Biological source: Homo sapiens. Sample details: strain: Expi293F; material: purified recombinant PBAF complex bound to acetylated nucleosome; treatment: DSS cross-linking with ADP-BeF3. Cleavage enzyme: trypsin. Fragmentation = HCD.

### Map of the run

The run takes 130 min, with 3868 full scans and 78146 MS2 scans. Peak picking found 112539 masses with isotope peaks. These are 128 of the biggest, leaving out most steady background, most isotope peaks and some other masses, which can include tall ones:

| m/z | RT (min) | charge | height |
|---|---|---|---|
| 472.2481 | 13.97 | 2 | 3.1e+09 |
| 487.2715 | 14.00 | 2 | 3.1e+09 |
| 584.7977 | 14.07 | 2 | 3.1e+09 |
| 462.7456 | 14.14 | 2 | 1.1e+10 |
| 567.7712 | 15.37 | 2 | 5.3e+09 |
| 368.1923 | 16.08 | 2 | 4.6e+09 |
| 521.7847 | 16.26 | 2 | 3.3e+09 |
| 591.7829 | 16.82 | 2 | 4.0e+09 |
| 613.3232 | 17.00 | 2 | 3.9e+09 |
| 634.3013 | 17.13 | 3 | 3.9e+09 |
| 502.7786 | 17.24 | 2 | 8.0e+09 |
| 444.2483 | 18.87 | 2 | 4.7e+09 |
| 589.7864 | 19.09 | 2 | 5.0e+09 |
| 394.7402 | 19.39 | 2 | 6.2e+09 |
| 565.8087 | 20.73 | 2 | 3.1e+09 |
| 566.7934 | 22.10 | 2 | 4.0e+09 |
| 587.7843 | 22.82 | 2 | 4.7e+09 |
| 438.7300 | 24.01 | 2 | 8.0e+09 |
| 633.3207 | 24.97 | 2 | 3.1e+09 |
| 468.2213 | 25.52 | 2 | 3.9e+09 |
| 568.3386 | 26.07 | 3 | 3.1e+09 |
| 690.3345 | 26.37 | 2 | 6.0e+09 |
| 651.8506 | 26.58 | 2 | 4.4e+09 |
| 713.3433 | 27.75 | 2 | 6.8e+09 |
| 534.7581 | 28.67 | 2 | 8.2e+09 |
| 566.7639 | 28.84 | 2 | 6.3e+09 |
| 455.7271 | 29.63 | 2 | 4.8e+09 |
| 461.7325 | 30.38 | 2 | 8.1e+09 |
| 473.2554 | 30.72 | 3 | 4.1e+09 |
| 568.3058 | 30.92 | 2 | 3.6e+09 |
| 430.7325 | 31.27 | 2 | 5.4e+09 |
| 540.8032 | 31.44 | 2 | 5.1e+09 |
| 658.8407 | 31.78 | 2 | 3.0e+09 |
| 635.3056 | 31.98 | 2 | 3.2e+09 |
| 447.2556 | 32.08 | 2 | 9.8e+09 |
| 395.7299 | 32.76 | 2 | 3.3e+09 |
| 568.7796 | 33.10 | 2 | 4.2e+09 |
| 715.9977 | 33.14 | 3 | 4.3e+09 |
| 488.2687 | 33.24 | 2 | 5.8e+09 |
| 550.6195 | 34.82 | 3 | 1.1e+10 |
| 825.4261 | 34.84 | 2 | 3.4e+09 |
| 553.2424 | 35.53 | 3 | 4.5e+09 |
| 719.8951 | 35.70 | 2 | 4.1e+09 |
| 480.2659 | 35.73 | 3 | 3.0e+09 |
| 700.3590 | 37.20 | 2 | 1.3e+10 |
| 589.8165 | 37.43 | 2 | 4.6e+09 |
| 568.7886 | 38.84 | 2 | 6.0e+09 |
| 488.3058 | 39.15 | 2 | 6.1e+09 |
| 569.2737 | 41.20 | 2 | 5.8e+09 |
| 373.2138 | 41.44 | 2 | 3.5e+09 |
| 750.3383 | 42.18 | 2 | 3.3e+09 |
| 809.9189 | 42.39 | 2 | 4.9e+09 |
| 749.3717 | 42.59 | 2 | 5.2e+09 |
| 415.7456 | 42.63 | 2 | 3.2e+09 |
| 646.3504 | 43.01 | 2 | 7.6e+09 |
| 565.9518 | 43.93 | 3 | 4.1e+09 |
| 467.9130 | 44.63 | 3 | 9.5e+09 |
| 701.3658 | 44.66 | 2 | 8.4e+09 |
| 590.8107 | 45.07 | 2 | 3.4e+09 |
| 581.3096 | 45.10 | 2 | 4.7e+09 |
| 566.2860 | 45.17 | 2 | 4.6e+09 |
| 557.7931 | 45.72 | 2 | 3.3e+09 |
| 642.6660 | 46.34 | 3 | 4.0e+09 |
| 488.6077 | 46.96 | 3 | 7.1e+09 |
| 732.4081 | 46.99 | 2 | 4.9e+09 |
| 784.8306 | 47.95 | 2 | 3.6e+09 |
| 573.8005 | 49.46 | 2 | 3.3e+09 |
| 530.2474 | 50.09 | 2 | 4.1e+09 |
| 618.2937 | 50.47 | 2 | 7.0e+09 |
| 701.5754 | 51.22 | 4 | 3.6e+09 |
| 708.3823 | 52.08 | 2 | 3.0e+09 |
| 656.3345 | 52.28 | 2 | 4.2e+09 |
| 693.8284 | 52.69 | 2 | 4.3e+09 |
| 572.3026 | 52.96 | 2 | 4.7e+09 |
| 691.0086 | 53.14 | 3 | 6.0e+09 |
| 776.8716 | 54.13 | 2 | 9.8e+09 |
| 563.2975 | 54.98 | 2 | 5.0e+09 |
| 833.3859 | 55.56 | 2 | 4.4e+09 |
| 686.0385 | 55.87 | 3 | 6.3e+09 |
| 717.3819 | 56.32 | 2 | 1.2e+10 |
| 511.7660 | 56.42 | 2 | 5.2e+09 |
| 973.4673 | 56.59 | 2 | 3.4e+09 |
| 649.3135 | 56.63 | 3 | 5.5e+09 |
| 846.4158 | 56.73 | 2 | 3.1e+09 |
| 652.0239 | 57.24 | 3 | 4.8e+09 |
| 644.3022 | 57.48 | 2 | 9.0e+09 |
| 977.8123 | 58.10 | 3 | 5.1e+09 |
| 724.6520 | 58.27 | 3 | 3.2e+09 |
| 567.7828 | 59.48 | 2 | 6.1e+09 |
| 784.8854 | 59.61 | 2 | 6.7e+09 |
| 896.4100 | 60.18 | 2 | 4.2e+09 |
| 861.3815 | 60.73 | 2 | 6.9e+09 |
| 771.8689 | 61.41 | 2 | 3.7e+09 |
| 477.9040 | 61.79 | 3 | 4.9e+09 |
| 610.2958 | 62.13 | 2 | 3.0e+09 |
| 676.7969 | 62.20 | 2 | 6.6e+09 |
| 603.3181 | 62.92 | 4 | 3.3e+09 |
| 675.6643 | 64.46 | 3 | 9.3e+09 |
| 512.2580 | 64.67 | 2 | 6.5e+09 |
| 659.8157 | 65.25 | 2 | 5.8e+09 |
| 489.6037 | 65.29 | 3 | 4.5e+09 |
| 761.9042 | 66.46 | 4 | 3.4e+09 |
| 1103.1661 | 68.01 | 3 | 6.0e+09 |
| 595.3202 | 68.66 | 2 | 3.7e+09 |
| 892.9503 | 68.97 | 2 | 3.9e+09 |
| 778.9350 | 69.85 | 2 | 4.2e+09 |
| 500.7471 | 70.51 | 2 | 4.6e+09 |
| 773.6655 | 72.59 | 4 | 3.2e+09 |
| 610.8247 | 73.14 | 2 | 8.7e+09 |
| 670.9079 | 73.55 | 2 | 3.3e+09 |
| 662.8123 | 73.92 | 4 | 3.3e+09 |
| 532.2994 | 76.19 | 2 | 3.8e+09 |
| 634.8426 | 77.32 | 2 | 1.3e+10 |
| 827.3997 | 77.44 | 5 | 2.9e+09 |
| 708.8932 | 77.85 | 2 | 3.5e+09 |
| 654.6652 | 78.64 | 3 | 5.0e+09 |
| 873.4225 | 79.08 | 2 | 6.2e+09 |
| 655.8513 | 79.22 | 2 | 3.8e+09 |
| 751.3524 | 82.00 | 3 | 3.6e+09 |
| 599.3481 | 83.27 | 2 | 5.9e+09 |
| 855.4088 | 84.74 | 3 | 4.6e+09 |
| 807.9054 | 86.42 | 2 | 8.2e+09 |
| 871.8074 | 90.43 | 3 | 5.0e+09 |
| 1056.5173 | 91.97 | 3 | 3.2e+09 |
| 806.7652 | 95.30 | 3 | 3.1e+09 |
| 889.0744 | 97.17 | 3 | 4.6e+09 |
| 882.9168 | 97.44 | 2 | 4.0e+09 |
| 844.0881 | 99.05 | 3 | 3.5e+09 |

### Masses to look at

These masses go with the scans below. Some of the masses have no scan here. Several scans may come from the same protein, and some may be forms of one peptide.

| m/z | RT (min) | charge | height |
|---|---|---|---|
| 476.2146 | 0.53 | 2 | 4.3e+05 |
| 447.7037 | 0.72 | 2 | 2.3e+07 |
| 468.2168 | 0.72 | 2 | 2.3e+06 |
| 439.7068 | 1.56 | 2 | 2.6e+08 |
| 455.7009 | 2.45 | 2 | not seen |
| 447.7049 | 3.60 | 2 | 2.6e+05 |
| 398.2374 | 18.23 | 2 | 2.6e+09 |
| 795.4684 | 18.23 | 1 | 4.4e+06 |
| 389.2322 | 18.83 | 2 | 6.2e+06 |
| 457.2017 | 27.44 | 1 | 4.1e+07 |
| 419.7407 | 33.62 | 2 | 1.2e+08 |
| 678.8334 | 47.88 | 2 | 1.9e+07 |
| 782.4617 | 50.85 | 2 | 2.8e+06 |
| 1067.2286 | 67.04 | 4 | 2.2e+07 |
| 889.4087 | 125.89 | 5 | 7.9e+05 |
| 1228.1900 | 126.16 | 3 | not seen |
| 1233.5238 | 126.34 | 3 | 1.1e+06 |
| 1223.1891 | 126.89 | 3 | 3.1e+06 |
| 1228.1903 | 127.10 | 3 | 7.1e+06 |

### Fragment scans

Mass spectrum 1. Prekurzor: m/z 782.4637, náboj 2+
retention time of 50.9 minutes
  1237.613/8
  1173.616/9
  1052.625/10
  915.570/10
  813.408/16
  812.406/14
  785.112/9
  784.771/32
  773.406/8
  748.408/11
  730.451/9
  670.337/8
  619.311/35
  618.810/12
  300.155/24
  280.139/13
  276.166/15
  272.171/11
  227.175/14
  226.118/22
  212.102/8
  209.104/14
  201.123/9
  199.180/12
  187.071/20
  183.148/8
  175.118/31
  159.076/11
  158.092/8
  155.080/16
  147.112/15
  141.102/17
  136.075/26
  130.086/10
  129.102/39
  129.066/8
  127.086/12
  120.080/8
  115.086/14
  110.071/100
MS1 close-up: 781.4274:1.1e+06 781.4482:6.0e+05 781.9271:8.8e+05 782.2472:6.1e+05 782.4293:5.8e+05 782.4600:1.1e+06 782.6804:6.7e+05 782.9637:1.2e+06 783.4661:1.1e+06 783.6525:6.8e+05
Peaks accounted for: 175.12 (y(1)), 276.17 (y(2)), 730.45 (y(6)), 1052.63 (y(8)), 187.07 (b(2)), 300.16 (b(3)), 158.09 (y(1)-NH3), 159.08 (a(2)), 110.07 (imm. H)
Peptide: DALVLHK(+57.02)VLLETR
Probability correct: 70%
Alternative assignments: something unlisted (confidence 30%)

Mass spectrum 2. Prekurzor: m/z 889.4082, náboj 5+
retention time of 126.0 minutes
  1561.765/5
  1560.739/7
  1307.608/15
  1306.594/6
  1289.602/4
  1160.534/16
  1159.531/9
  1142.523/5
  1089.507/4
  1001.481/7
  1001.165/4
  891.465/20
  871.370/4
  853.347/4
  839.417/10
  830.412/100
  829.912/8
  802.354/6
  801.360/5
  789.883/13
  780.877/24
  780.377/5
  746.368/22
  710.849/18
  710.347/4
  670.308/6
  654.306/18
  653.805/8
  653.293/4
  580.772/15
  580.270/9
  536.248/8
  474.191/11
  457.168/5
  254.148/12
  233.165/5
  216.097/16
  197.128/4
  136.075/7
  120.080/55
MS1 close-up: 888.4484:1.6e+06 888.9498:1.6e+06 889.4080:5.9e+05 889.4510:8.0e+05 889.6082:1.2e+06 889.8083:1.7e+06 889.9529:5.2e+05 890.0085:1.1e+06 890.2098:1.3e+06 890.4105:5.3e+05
Peaks accounted for: 1001.17 (y(25)+++), 853.35 (b(7)), 120.08 (imm. F), 136.08 (imm. Y)
Peptide: YQDIDSMVEDFVMMFNNAC(+57.02)TYNEPESLIYKDALVLHK
Probability correct: 60%
Alternative assignments: something unlisted (confidence 40%)

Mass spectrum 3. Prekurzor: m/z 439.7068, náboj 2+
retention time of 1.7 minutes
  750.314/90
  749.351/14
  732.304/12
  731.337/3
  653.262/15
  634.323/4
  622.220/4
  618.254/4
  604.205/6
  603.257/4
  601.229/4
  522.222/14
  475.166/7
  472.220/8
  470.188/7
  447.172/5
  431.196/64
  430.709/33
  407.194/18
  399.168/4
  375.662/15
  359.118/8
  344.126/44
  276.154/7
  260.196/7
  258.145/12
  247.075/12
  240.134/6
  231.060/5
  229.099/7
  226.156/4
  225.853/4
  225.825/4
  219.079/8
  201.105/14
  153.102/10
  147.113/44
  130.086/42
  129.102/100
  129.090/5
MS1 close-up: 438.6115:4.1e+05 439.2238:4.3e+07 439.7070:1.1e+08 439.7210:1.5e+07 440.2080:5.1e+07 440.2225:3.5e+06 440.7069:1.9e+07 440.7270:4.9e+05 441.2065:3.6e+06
Peaks accounted for: 147.11 (y(1)), 276.15 (y(2)), 407.19 (y(3)), 522.22 (y(4)), 653.26 (y(5)), 750.31 (y(6)), 375.66 (y(6)++), 226.16 (b(2)), 472.22 (b(4)), 603.26 (b(5)), 732.30 (b(6)), 129.10 (y(1)-H2O), 130.09 (y(1)-NH3), 258.15 (y(2)-H2O), 430.71 (parent-H2O++), 431.20 (parent-NH3++), 201.11 (int PM-CO), 219.08 (int MD-CO), 229.10 (int PM), 247.08 (int MD), 344.13 (int PMD), 475.17 (int PMDM), 604.21 (int PMDME)
Peptide: KPMDMEK
Probability correct: 99%
Probable co-eluting peptide: KDDQMLK, charge 2, m/z 439.22; its peaks: 260.20 (y(2)), 618.25 (b(5)), 634.32 (y(5)), 731.34 (b(6)), 749.35 (y(6))

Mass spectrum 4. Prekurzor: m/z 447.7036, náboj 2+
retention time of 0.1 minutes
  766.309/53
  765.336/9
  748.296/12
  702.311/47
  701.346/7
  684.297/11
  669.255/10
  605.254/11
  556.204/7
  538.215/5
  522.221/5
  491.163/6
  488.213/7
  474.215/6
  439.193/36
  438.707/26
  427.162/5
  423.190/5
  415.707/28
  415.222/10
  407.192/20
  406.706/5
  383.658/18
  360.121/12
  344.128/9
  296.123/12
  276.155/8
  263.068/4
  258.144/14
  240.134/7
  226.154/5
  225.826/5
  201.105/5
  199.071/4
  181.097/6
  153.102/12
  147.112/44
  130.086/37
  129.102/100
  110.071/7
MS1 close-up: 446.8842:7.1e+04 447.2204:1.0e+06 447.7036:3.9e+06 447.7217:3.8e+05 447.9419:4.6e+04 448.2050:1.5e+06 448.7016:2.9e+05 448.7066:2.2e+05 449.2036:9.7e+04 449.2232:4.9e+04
Relative to scan 3, the neutral mass is about 15.99 Da heavier. Recurring here: scan 3's b(2), y(1), y(2), y(3) and y(4). Shifted by that mass, divided by the ion's charge: scan 3's b(4) to 488.21, b(6) to 748.30, y(5) to 669.26, y(6) to 766.31, y(6)++ to 383.66.
Peaks accounted for: 147.11 (y(1)), 276.16 (y(2)), 407.19 (y(3)), 522.22 (y(4)), 669.26 (y(5)), 766.31 (y(6)), 383.66 (y(6)++), 226.15 (b(2)), 488.21 (b(4)), 748.30 (b(6)), 129.10 (y(1)-H2O), 130.09 (y(1)-NH3), 258.14 (y(2)-H2O), 605.25 (y(5)-CH4SO), 702.31 (y(6)-CH4SO), 684.30 (b(6)-CH4SO), 415.71 (parent-CH4SO++), 439.19 (parent-NH3++), 263.07 (int M(+15.99)D), 360.12 (int PM(+15.99)D), 491.16 (int PM(+15.99)DM)
Peptide: KPM(+15.99)DMEK
Probability correct: 95%

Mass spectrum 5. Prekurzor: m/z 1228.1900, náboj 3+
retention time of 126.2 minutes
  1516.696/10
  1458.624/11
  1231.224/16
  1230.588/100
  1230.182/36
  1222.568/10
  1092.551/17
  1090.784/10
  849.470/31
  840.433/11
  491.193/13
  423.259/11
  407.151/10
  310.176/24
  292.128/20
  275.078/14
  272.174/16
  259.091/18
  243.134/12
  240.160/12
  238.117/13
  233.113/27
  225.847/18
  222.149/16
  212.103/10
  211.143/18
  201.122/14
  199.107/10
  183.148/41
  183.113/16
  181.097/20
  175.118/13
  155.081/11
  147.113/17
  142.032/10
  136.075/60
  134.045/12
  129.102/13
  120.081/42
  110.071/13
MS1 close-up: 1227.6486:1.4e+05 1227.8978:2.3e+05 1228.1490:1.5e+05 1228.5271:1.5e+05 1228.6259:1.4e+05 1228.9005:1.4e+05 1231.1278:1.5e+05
Peaks accounted for: 147.11 (y(1)), 310.18 (y(2)), 423.26 (y(3)), 849.47 (y(7)), 1092.55 (y(9)), 1516.70 (y(12)), 292.13 (b(2)), 407.15 (b(3)), 129.10 (y(1)-H2O), 120.08 (imm. F), 136.08 (imm. Y)
Peptide: YQDIDSM(+15.99)VEDFVMMFNNAC(+57.02)TYNEPESLIYK
Probability correct: 65%
Alternative assignments: YQDIDSMVEDFVM(+15.99)MFNNAC(+57.02)TYNEPESLIYK (confidence 15%); YQDIDSMVEDFVMM(+15.99)FNNAC(+57.02)TYNEPESLIYK (confidence 10%)

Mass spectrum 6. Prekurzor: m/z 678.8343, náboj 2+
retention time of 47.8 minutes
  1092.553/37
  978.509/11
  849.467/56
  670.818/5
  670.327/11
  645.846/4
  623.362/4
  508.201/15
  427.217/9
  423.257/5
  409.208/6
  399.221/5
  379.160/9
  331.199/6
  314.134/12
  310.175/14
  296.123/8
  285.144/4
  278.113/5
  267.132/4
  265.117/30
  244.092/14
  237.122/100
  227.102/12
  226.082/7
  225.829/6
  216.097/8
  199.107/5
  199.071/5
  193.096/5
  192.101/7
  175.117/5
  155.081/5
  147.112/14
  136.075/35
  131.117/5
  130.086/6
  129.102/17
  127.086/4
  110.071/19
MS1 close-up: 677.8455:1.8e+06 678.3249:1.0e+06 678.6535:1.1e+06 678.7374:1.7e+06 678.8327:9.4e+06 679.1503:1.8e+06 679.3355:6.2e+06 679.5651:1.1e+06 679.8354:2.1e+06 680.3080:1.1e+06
Peaks accounted for: 147.11 (y(1)), 310.18 (y(2)), 423.26 (y(3)), 849.47 (y(7)), 978.51 (y(8)), 1092.55 (y(9)), 265.12 (b(2)), 379.16 (b(3)), 508.20 (b(4)), 129.10 (y(1)-H2O), 130.09 (y(1)-NH3), 237.12 (a(2)), 670.33 (parent-NH3++), 199.11 (int EP-CO), 216.10 (int NE-CO), 226.08 (int NE-H2O), 227.10 (int EP), 244.09 (int NE), 278.11 (int YN), 296.12 (int PES-H2O), 314.13 (int PES), 427.22 (int PESL), 136.08 (imm. Y)
Peptide: TYNEPESLIYK
Probability correct: 99%

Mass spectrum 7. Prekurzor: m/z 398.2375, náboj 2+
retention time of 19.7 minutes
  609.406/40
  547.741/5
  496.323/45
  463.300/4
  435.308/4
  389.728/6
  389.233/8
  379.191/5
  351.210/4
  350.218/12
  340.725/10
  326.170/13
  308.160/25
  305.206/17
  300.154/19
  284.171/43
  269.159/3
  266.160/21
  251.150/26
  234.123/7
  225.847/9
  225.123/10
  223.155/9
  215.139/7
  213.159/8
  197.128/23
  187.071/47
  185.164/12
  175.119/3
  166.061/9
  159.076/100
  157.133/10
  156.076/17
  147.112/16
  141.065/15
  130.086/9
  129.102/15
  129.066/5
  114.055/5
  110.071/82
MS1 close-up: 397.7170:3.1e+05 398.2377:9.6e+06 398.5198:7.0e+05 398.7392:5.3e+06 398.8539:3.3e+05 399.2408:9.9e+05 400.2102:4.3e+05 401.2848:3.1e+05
Peaks accounted for: 147.11 (y(1)), 284.17 (y(2)), 496.32 (y(4)), 609.41 (y(5)), 305.21 (y(5)++), 340.73 (y(6)++), 187.07 (b(2)), 300.15 (b(3)), 129.10 (y(1)-H2O), 130.09 (y(1)-NH3), 266.16 (y(2)-H2O), 159.08 (a(2)), 389.23 (parent-H2O++), 389.73 (parent-NH3++), 185.16 (int LV-CO), 213.16 (int LV), 223.16 (int LH-CO), 251.15 (int LH), 350.22 (int VLH), 463.30 (int LVLH), 110.07 (imm. H)
Peptide: DALVLHK
Probability correct: 95%

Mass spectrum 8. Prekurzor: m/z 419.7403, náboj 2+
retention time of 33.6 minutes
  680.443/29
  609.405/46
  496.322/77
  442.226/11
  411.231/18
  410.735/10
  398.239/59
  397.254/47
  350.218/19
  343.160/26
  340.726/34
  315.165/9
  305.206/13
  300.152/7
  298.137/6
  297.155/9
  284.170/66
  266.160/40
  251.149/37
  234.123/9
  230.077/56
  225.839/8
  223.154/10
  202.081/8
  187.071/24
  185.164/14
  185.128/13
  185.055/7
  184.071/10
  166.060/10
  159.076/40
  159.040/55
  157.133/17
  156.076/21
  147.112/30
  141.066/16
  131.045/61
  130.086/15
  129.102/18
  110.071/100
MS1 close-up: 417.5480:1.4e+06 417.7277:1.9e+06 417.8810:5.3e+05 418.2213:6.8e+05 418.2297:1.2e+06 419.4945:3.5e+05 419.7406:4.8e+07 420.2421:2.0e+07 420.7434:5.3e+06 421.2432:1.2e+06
Against scan 7, the neutral mass is about 43.01 Da heavier. The peaks in common include scan 7's y(1), y(2), y(4), y(5), y(5)++ and y(6)++. Moved by the same mass: that scan's b(2) to 230.08, b(3) to 343.16.
Peaks accounted for: 147.11 (y(1)), 284.17 (y(2)), 397.25 (y(3)), 496.32 (y(4)), 609.41 (y(5)), 305.21 (y(5)++), 680.44 (y(6)), 340.73 (y(6)++), 159.04 (b(1)), 230.08 (b(2)), 343.16 (b(3)), 442.23 (b(4)), 129.10 (y(1)-H2O), 130.09 (y(1)-NH3), 266.16 (y(2)-H2O), 131.05 (a(1)), 202.08 (a(2)), 315.17 (a(3)), 410.74 (parent-H2O++), 411.23 (parent-NH3++), 157.13 (int AL-CO), 185.13 (int AL), 223.15 (int LH-CO), 251.15 (int LH), 350.22 (int VLH), 110.07 (imm. H)
Peptide: (+43.01)-DALVLHK
Probability correct: 90%

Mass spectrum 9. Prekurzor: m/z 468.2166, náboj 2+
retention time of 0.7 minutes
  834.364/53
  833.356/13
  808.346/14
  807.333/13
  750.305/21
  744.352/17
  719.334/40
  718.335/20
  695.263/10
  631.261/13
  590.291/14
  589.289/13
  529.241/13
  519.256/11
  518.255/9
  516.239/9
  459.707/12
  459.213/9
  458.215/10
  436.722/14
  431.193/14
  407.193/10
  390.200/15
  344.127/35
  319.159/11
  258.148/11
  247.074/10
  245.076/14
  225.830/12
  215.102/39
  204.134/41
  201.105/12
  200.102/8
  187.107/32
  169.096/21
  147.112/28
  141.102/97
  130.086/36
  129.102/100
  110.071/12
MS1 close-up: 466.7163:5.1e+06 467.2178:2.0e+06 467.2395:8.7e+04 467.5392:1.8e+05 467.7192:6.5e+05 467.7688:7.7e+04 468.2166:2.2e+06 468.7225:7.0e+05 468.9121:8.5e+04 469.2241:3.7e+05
Peaks accounted for: 147.11 (y(1)), 407.19 (y(3)), 750.31 (y(6)), 529.24 (b(4)), 129.10 (y(1)-H2O), 130.09 (y(1)-NH3), 258.15 (y(2)-H2O), 459.21 (parent-H2O++), 459.71 (parent-NH3++)
Peptide: (+57.02)-KPMDMEK
Probability correct: 15%
Alternative assignments: K(+57.02)PMDMEK (confidence 15%); KPM(+57.02)DMEK (confidence 10%); something unlisted (confidence 60%)

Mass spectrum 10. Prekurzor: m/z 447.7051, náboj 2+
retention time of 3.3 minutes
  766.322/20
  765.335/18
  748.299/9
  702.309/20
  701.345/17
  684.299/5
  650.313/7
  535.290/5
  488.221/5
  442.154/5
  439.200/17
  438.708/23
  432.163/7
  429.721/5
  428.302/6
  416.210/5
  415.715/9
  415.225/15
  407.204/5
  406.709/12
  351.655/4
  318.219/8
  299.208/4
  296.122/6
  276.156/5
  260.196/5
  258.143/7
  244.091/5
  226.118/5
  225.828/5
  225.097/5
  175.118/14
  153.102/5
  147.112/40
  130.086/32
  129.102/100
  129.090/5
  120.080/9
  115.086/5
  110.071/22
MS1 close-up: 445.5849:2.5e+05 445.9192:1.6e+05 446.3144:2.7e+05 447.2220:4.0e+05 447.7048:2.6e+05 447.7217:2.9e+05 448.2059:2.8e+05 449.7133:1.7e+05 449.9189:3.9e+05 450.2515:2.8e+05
The same precursor as scan 4, but 3 min later. Recurring here: scan 4's b(4), b(6), y(1), y(2) and y(6).
Peaks accounted for: 147.11 (y(1)), 276.16 (y(2)), 766.32 (y(6)), 488.22 (b(4)), 748.30 (b(6)), 129.10 (y(1)-H2O), 130.09 (y(1)-NH3), 258.14 (y(2)-H2O), 438.71 (parent-H2O++), 439.20 (parent-NH3++)
Peptide: KPM(+15.99)DMEK
Probability correct: 85%
Alternative assignments: KPMDM(+15.99)EK (confidence 10%)

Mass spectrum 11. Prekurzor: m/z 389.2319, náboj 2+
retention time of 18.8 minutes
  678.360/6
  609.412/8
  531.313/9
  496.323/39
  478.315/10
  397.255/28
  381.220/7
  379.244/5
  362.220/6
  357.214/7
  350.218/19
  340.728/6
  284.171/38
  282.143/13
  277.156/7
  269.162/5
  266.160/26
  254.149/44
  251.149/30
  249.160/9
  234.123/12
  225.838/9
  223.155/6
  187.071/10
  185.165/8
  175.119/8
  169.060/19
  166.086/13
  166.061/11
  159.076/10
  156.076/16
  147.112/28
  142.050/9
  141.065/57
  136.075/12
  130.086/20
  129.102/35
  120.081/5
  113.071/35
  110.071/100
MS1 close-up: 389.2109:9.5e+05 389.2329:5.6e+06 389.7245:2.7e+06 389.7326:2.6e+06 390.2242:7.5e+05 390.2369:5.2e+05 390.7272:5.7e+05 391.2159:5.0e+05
Compared with scan 7, this peptide measures about 18.01 Da lighter. The peaks in common include scan 7's y(1), y(2), y(4), y(5) and y(6)++. Moved by the same mass: that scan's b(2) to 169.06, b(3) to 282.14.
Peaks accounted for: 147.11 (y(1)), 284.17 (y(2)), 397.26 (y(3)), 496.32 (y(4)), 609.41 (y(5)), 340.73 (y(6)++), 169.06 (b(2)), 282.14 (b(3)), 129.10 (y(1)-H2O), 130.09 (y(1)-NH3), 266.16 (y(2)-H2O), 379.24 (y(3)-H2O), 478.32 (y(4)-H2O), 141.07 (a(2)), 254.15 (a(3)), 223.16 (int LH-CO), 251.15 (int LH), 350.22 (int VLH), 110.07 (imm. H)
Peptide: D(-18.01)ALVLHK
Probability correct: 90%

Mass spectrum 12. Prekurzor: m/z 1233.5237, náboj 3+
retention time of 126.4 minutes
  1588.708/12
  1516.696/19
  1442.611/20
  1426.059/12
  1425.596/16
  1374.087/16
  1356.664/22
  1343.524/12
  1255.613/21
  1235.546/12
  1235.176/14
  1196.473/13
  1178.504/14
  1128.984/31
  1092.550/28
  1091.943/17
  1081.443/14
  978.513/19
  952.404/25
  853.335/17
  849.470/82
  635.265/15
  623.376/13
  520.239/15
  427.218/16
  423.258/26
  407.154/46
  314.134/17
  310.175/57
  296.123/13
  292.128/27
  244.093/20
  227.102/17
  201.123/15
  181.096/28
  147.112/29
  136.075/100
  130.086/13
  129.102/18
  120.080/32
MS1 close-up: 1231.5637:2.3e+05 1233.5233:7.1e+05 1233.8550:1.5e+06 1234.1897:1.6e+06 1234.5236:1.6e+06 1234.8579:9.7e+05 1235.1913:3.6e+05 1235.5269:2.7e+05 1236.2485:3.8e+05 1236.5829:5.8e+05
Against scan 6, the neutral mass is about 2341.90 Da heavier. Recurring here: that scan's y(1), y(2), y(3), y(7), y(8) and y(9).
Peaks accounted for: 147.11 (y(1)), 310.18 (y(2)), 423.26 (y(3)), 623.38 (y(5)), 849.47 (y(7)), 978.51 (y(8)), 1092.55 (y(9)), 1255.61 (y(10)), 1356.66 (y(11)), 1516.70 (y(12)), 1128.98 (y(18)++), 1178.50 (y(19)++), 1374.09 (y(22)++), 292.13 (b(2)), 407.15 (b(3)), 520.24 (b(4)), 635.27 (b(5)), 853.34 (b(7)), 952.40 (b(8)), 1081.44 (b(9)), 1196.47 (b(10)), 1442.61 (b(12)), 129.10 (y(1)-H2O), 130.09 (y(1)-NH3), 1425.60 (b(12)-NH3), 201.12 (int SL), 227.10 (int EP), 244.09 (int QD), 296.12 (int PES-H2O), 314.13 (int PES), 427.22 (int PESL), 120.08 (imm. F), 136.08 (imm. Y)
Peptide: YQDIDSMVEDFVM(+15.99)M(+15.99)FNNAC(+57.02)TYNEPESLIYK
Probability correct: 99%

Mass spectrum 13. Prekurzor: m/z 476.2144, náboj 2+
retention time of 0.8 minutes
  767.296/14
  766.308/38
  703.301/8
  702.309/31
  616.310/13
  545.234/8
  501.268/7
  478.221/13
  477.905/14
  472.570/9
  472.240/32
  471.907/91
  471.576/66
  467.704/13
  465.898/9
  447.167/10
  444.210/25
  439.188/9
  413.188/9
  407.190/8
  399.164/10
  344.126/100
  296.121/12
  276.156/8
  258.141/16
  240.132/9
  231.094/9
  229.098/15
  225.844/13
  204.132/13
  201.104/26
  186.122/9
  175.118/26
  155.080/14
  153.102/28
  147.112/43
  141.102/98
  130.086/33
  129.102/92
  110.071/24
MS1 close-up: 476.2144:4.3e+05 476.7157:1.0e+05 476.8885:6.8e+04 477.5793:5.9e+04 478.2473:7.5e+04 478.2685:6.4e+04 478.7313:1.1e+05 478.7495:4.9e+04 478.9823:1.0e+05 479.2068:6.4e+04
Compared with scan 10, the neutral mass is about 57.02 Da heavier. The peaks in common include scan 10's y(1), y(2) and y(6). Shifted by that mass: scan 10's b(4) to 545.23.
Peaks accounted for: 147.11 (y(1)), 276.16 (y(2)), 407.19 (y(3)), 766.31 (y(6)), 186.12 (b(1)), 545.23 (b(4)), 129.10 (y(1)-H2O), 130.09 (y(1)-NH3), 258.14 (y(2)-H2O), 702.31 (y(6)-CH4SO), 413.19 (b(3)-NH3), 467.70 (parent-NH3++)
Peptide: (+57.02)-KPM(+15.99)DMEK
Probability correct: 70%
Alternative assignments: K(+57.02)PM(+15.99)DMEK (confidence 20%)

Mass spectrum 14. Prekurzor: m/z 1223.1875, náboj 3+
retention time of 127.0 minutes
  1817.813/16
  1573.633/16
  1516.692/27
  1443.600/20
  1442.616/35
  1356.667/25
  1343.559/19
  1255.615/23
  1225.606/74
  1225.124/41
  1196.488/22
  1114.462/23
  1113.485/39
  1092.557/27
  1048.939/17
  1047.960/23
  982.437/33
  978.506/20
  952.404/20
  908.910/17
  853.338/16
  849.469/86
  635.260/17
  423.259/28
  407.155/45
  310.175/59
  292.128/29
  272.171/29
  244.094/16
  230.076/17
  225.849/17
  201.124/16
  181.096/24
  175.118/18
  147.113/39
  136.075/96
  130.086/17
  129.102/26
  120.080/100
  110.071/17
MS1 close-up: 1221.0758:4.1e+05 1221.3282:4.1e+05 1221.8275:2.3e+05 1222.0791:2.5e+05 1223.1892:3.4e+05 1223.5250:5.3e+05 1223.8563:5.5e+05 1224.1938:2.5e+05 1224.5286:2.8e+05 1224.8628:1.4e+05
Against scan 12, the neutral mass is about 31.01 Da lighter. Recurring here: that scan's y(2), y(3), y(7), y(8), y(9), y(10), y(11) and y(12). Moved by the same mass, divided by the ion's charge: scan 12's y(18)++ to 1113.49.
Peaks accounted for: 147.11 (y(1)), 310.18 (y(2)), 423.26 (y(3)), 849.47 (y(7)), 978.51 (y(8)), 1092.56 (y(9)), 1255.62 (y(10)), 1356.67 (y(11)), 1516.69 (y(12)), 908.91 (y(15)++), 982.44 (y(16)++), 1047.96 (y(17)++), 1113.49 (y(18)++), 292.13 (b(2)), 407.16 (b(3)), 635.26 (b(5)), 853.34 (b(7)), 952.40 (b(8)), 1196.49 (b(10)), 1442.62 (b(12)), 1573.63 (b(13)), 129.10 (y(1)-H2O), 130.09 (y(1)-NH3), 201.12 (int SL), 230.08 (int NN(+0.98)), 244.09 (int QD), 120.08 (imm. F), 136.08 (imm. Y)
Peptide: YQDIDSMVEDFVMMFNN(+0.98)AC(+57.02)TYNEPESLIYK
Probability correct: 50%
Alternative assignments: YQDIDSMVEDFVMMFN(+0.98)NAC(+57.02)TYNEPESLIYK (confidence 40%)

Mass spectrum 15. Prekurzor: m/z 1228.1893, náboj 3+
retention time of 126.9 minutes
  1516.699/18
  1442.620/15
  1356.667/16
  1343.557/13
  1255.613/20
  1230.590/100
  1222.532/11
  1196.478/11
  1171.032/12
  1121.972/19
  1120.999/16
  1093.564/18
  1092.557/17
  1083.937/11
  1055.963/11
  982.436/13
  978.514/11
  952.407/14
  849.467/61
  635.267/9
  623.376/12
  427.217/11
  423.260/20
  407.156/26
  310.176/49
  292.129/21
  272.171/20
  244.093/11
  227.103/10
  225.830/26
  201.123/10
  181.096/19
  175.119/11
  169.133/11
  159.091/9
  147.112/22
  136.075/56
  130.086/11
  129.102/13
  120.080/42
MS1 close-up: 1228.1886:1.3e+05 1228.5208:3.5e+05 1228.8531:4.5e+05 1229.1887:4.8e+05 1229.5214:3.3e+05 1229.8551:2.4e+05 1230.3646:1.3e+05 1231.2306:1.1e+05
Compared with scan 12, this peptide measures about 16.00 Da lighter. Recurring here: scan 12's y(3), y(5), y(7), y(8), y(9), y(10), y(11) and y(12).
Peaks accounted for: 147.11 (y(1)), 310.18 (y(2)), 423.26 (y(3)), 623.38 (y(5)), 849.47 (y(7)), 978.51 (y(8)), 1092.56 (y(9)), 1255.61 (y(10)), 1356.67 (y(11)), 1516.70 (y(12)), 292.13 (b(2)), 407.16 (b(3)), 635.27 (b(5)), 952.41 (b(8)), 1196.48 (b(10)), 1343.56 (b(11)), 1442.62 (b(12)), 129.10 (y(1)-H2O), 130.09 (y(1)-NH3), 201.12 (int SL), 227.10 (int EP), 244.09 (int QD), 427.22 (int PESL), 120.08 (imm. F), 136.08 (imm. Y), 1093.56 (y(9) iso1)
Peptide: YQDIDSMVEDFVMM(+15.99)FNNAC(+57.02)TYNEPESLIYK
Probability correct: 70%
Alternative assignments: YQDIDSMVEDFVM(+15.99)MFNNAC(+57.02)TYNEPESLIYK (confidence 25%)

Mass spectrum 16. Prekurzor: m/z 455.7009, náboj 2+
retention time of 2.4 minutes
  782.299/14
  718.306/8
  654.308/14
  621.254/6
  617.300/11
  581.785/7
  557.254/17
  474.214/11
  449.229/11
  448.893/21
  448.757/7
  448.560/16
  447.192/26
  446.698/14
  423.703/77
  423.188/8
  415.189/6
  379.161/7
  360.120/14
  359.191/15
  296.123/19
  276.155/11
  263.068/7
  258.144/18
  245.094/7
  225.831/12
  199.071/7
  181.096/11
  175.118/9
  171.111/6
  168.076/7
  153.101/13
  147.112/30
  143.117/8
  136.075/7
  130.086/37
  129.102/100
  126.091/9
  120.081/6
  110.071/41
Compared with scan 10, this peptide measures about 15.99 Da heavier. The peaks in common include scan 10's y(1) and y(2). Moved by the same mass: that scan's y(6) to 782.30.
Peaks accounted for: 147.11 (y(1)), 276.16 (y(2)), 423.19 (y(3)), 782.30 (y(6)), 129.10 (y(1)-H2O), 130.09 (y(1)-NH3), 258.14 (y(2)-H2O), 359.19 (y(3)-CH4SO), 621.25 (y(5)-CH4SO), 718.31 (y(6)-CH4SO), 423.70 (parent-CH4SO++), 446.70 (parent-H2O++), 447.19 (parent-NH3++), 360.12 (int PM(+15.99)D)
Peptide: KPM(+15.99)DM(+15.99)EK
Probability correct: 99%

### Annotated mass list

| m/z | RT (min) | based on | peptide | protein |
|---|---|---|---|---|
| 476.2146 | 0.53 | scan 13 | (+57.02)-KPM(+15.99)DMEK (site uncertain) | PBRM1 |
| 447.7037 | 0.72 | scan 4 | KPM(+15.99)DMEK | PBRM1 |
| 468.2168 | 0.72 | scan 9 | (+57.02)-KPMDMEK (only a guess) | PBRM1, if the peptide is right |
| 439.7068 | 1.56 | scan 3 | KPMDMEK | PBRM1 |
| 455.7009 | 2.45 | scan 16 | KPM(+15.99)DM(+15.99)EK | PBRM1 |
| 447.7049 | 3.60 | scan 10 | KPM(+15.99)DMEK (site uncertain) | PBRM1 |
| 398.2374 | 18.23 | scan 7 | DALVLHK | PBRM1 |
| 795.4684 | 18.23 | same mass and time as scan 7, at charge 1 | DALVLHK | PBRM1 |
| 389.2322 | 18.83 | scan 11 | D(-18.01)ALVLHK | PBRM1 |
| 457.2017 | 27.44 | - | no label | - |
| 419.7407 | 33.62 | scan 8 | (+43.01)-DALVLHK | PBRM1 |
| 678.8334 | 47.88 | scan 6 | TYNEPESLIYK | PBRM1 |
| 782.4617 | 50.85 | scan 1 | DALVLHK(+57.02)VLLETR (uncertain) | PBRM1, if the peptide is right |
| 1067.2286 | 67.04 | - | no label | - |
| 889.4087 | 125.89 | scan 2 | YQDIDSMVEDFVMMFNNAC(+57.02)TYNEPESLIYKDALVLHK (uncertain) | PBRM1, if the peptide is right |
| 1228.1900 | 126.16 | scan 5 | YQDIDSM(+15.99)VEDFVMMFNNAC(+57.02)TYNEPESLIYK (site uncertain) | PBRM1 |
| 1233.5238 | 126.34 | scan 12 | YQDIDSMVEDFVM(+15.99)M(+15.99)FNNAC(+57.02)TYNEPESLIYK | PBRM1 |
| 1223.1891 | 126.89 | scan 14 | YQDIDSMVEDFVMMFNN(+0.98)AC(+57.02)TYNEPESLIYK (site uncertain) | PBRM1 |
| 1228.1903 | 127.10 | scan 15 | YQDIDSMVEDFVMM(+15.99)FNNAC(+57.02)TYNEPESLIYK (site uncertain) | PBRM1 |

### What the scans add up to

- Scans 3, 4, 5, 6, 7, 8, 10, 11, 12, 13, 14, 15 and 16: 4 peptides of Protein polybromo-1 (PBRM1, Q86U86). These scans cover residues 702-708 and 718-754 of its 1689 residues. Scans 1, 2 and 9 may belong here too.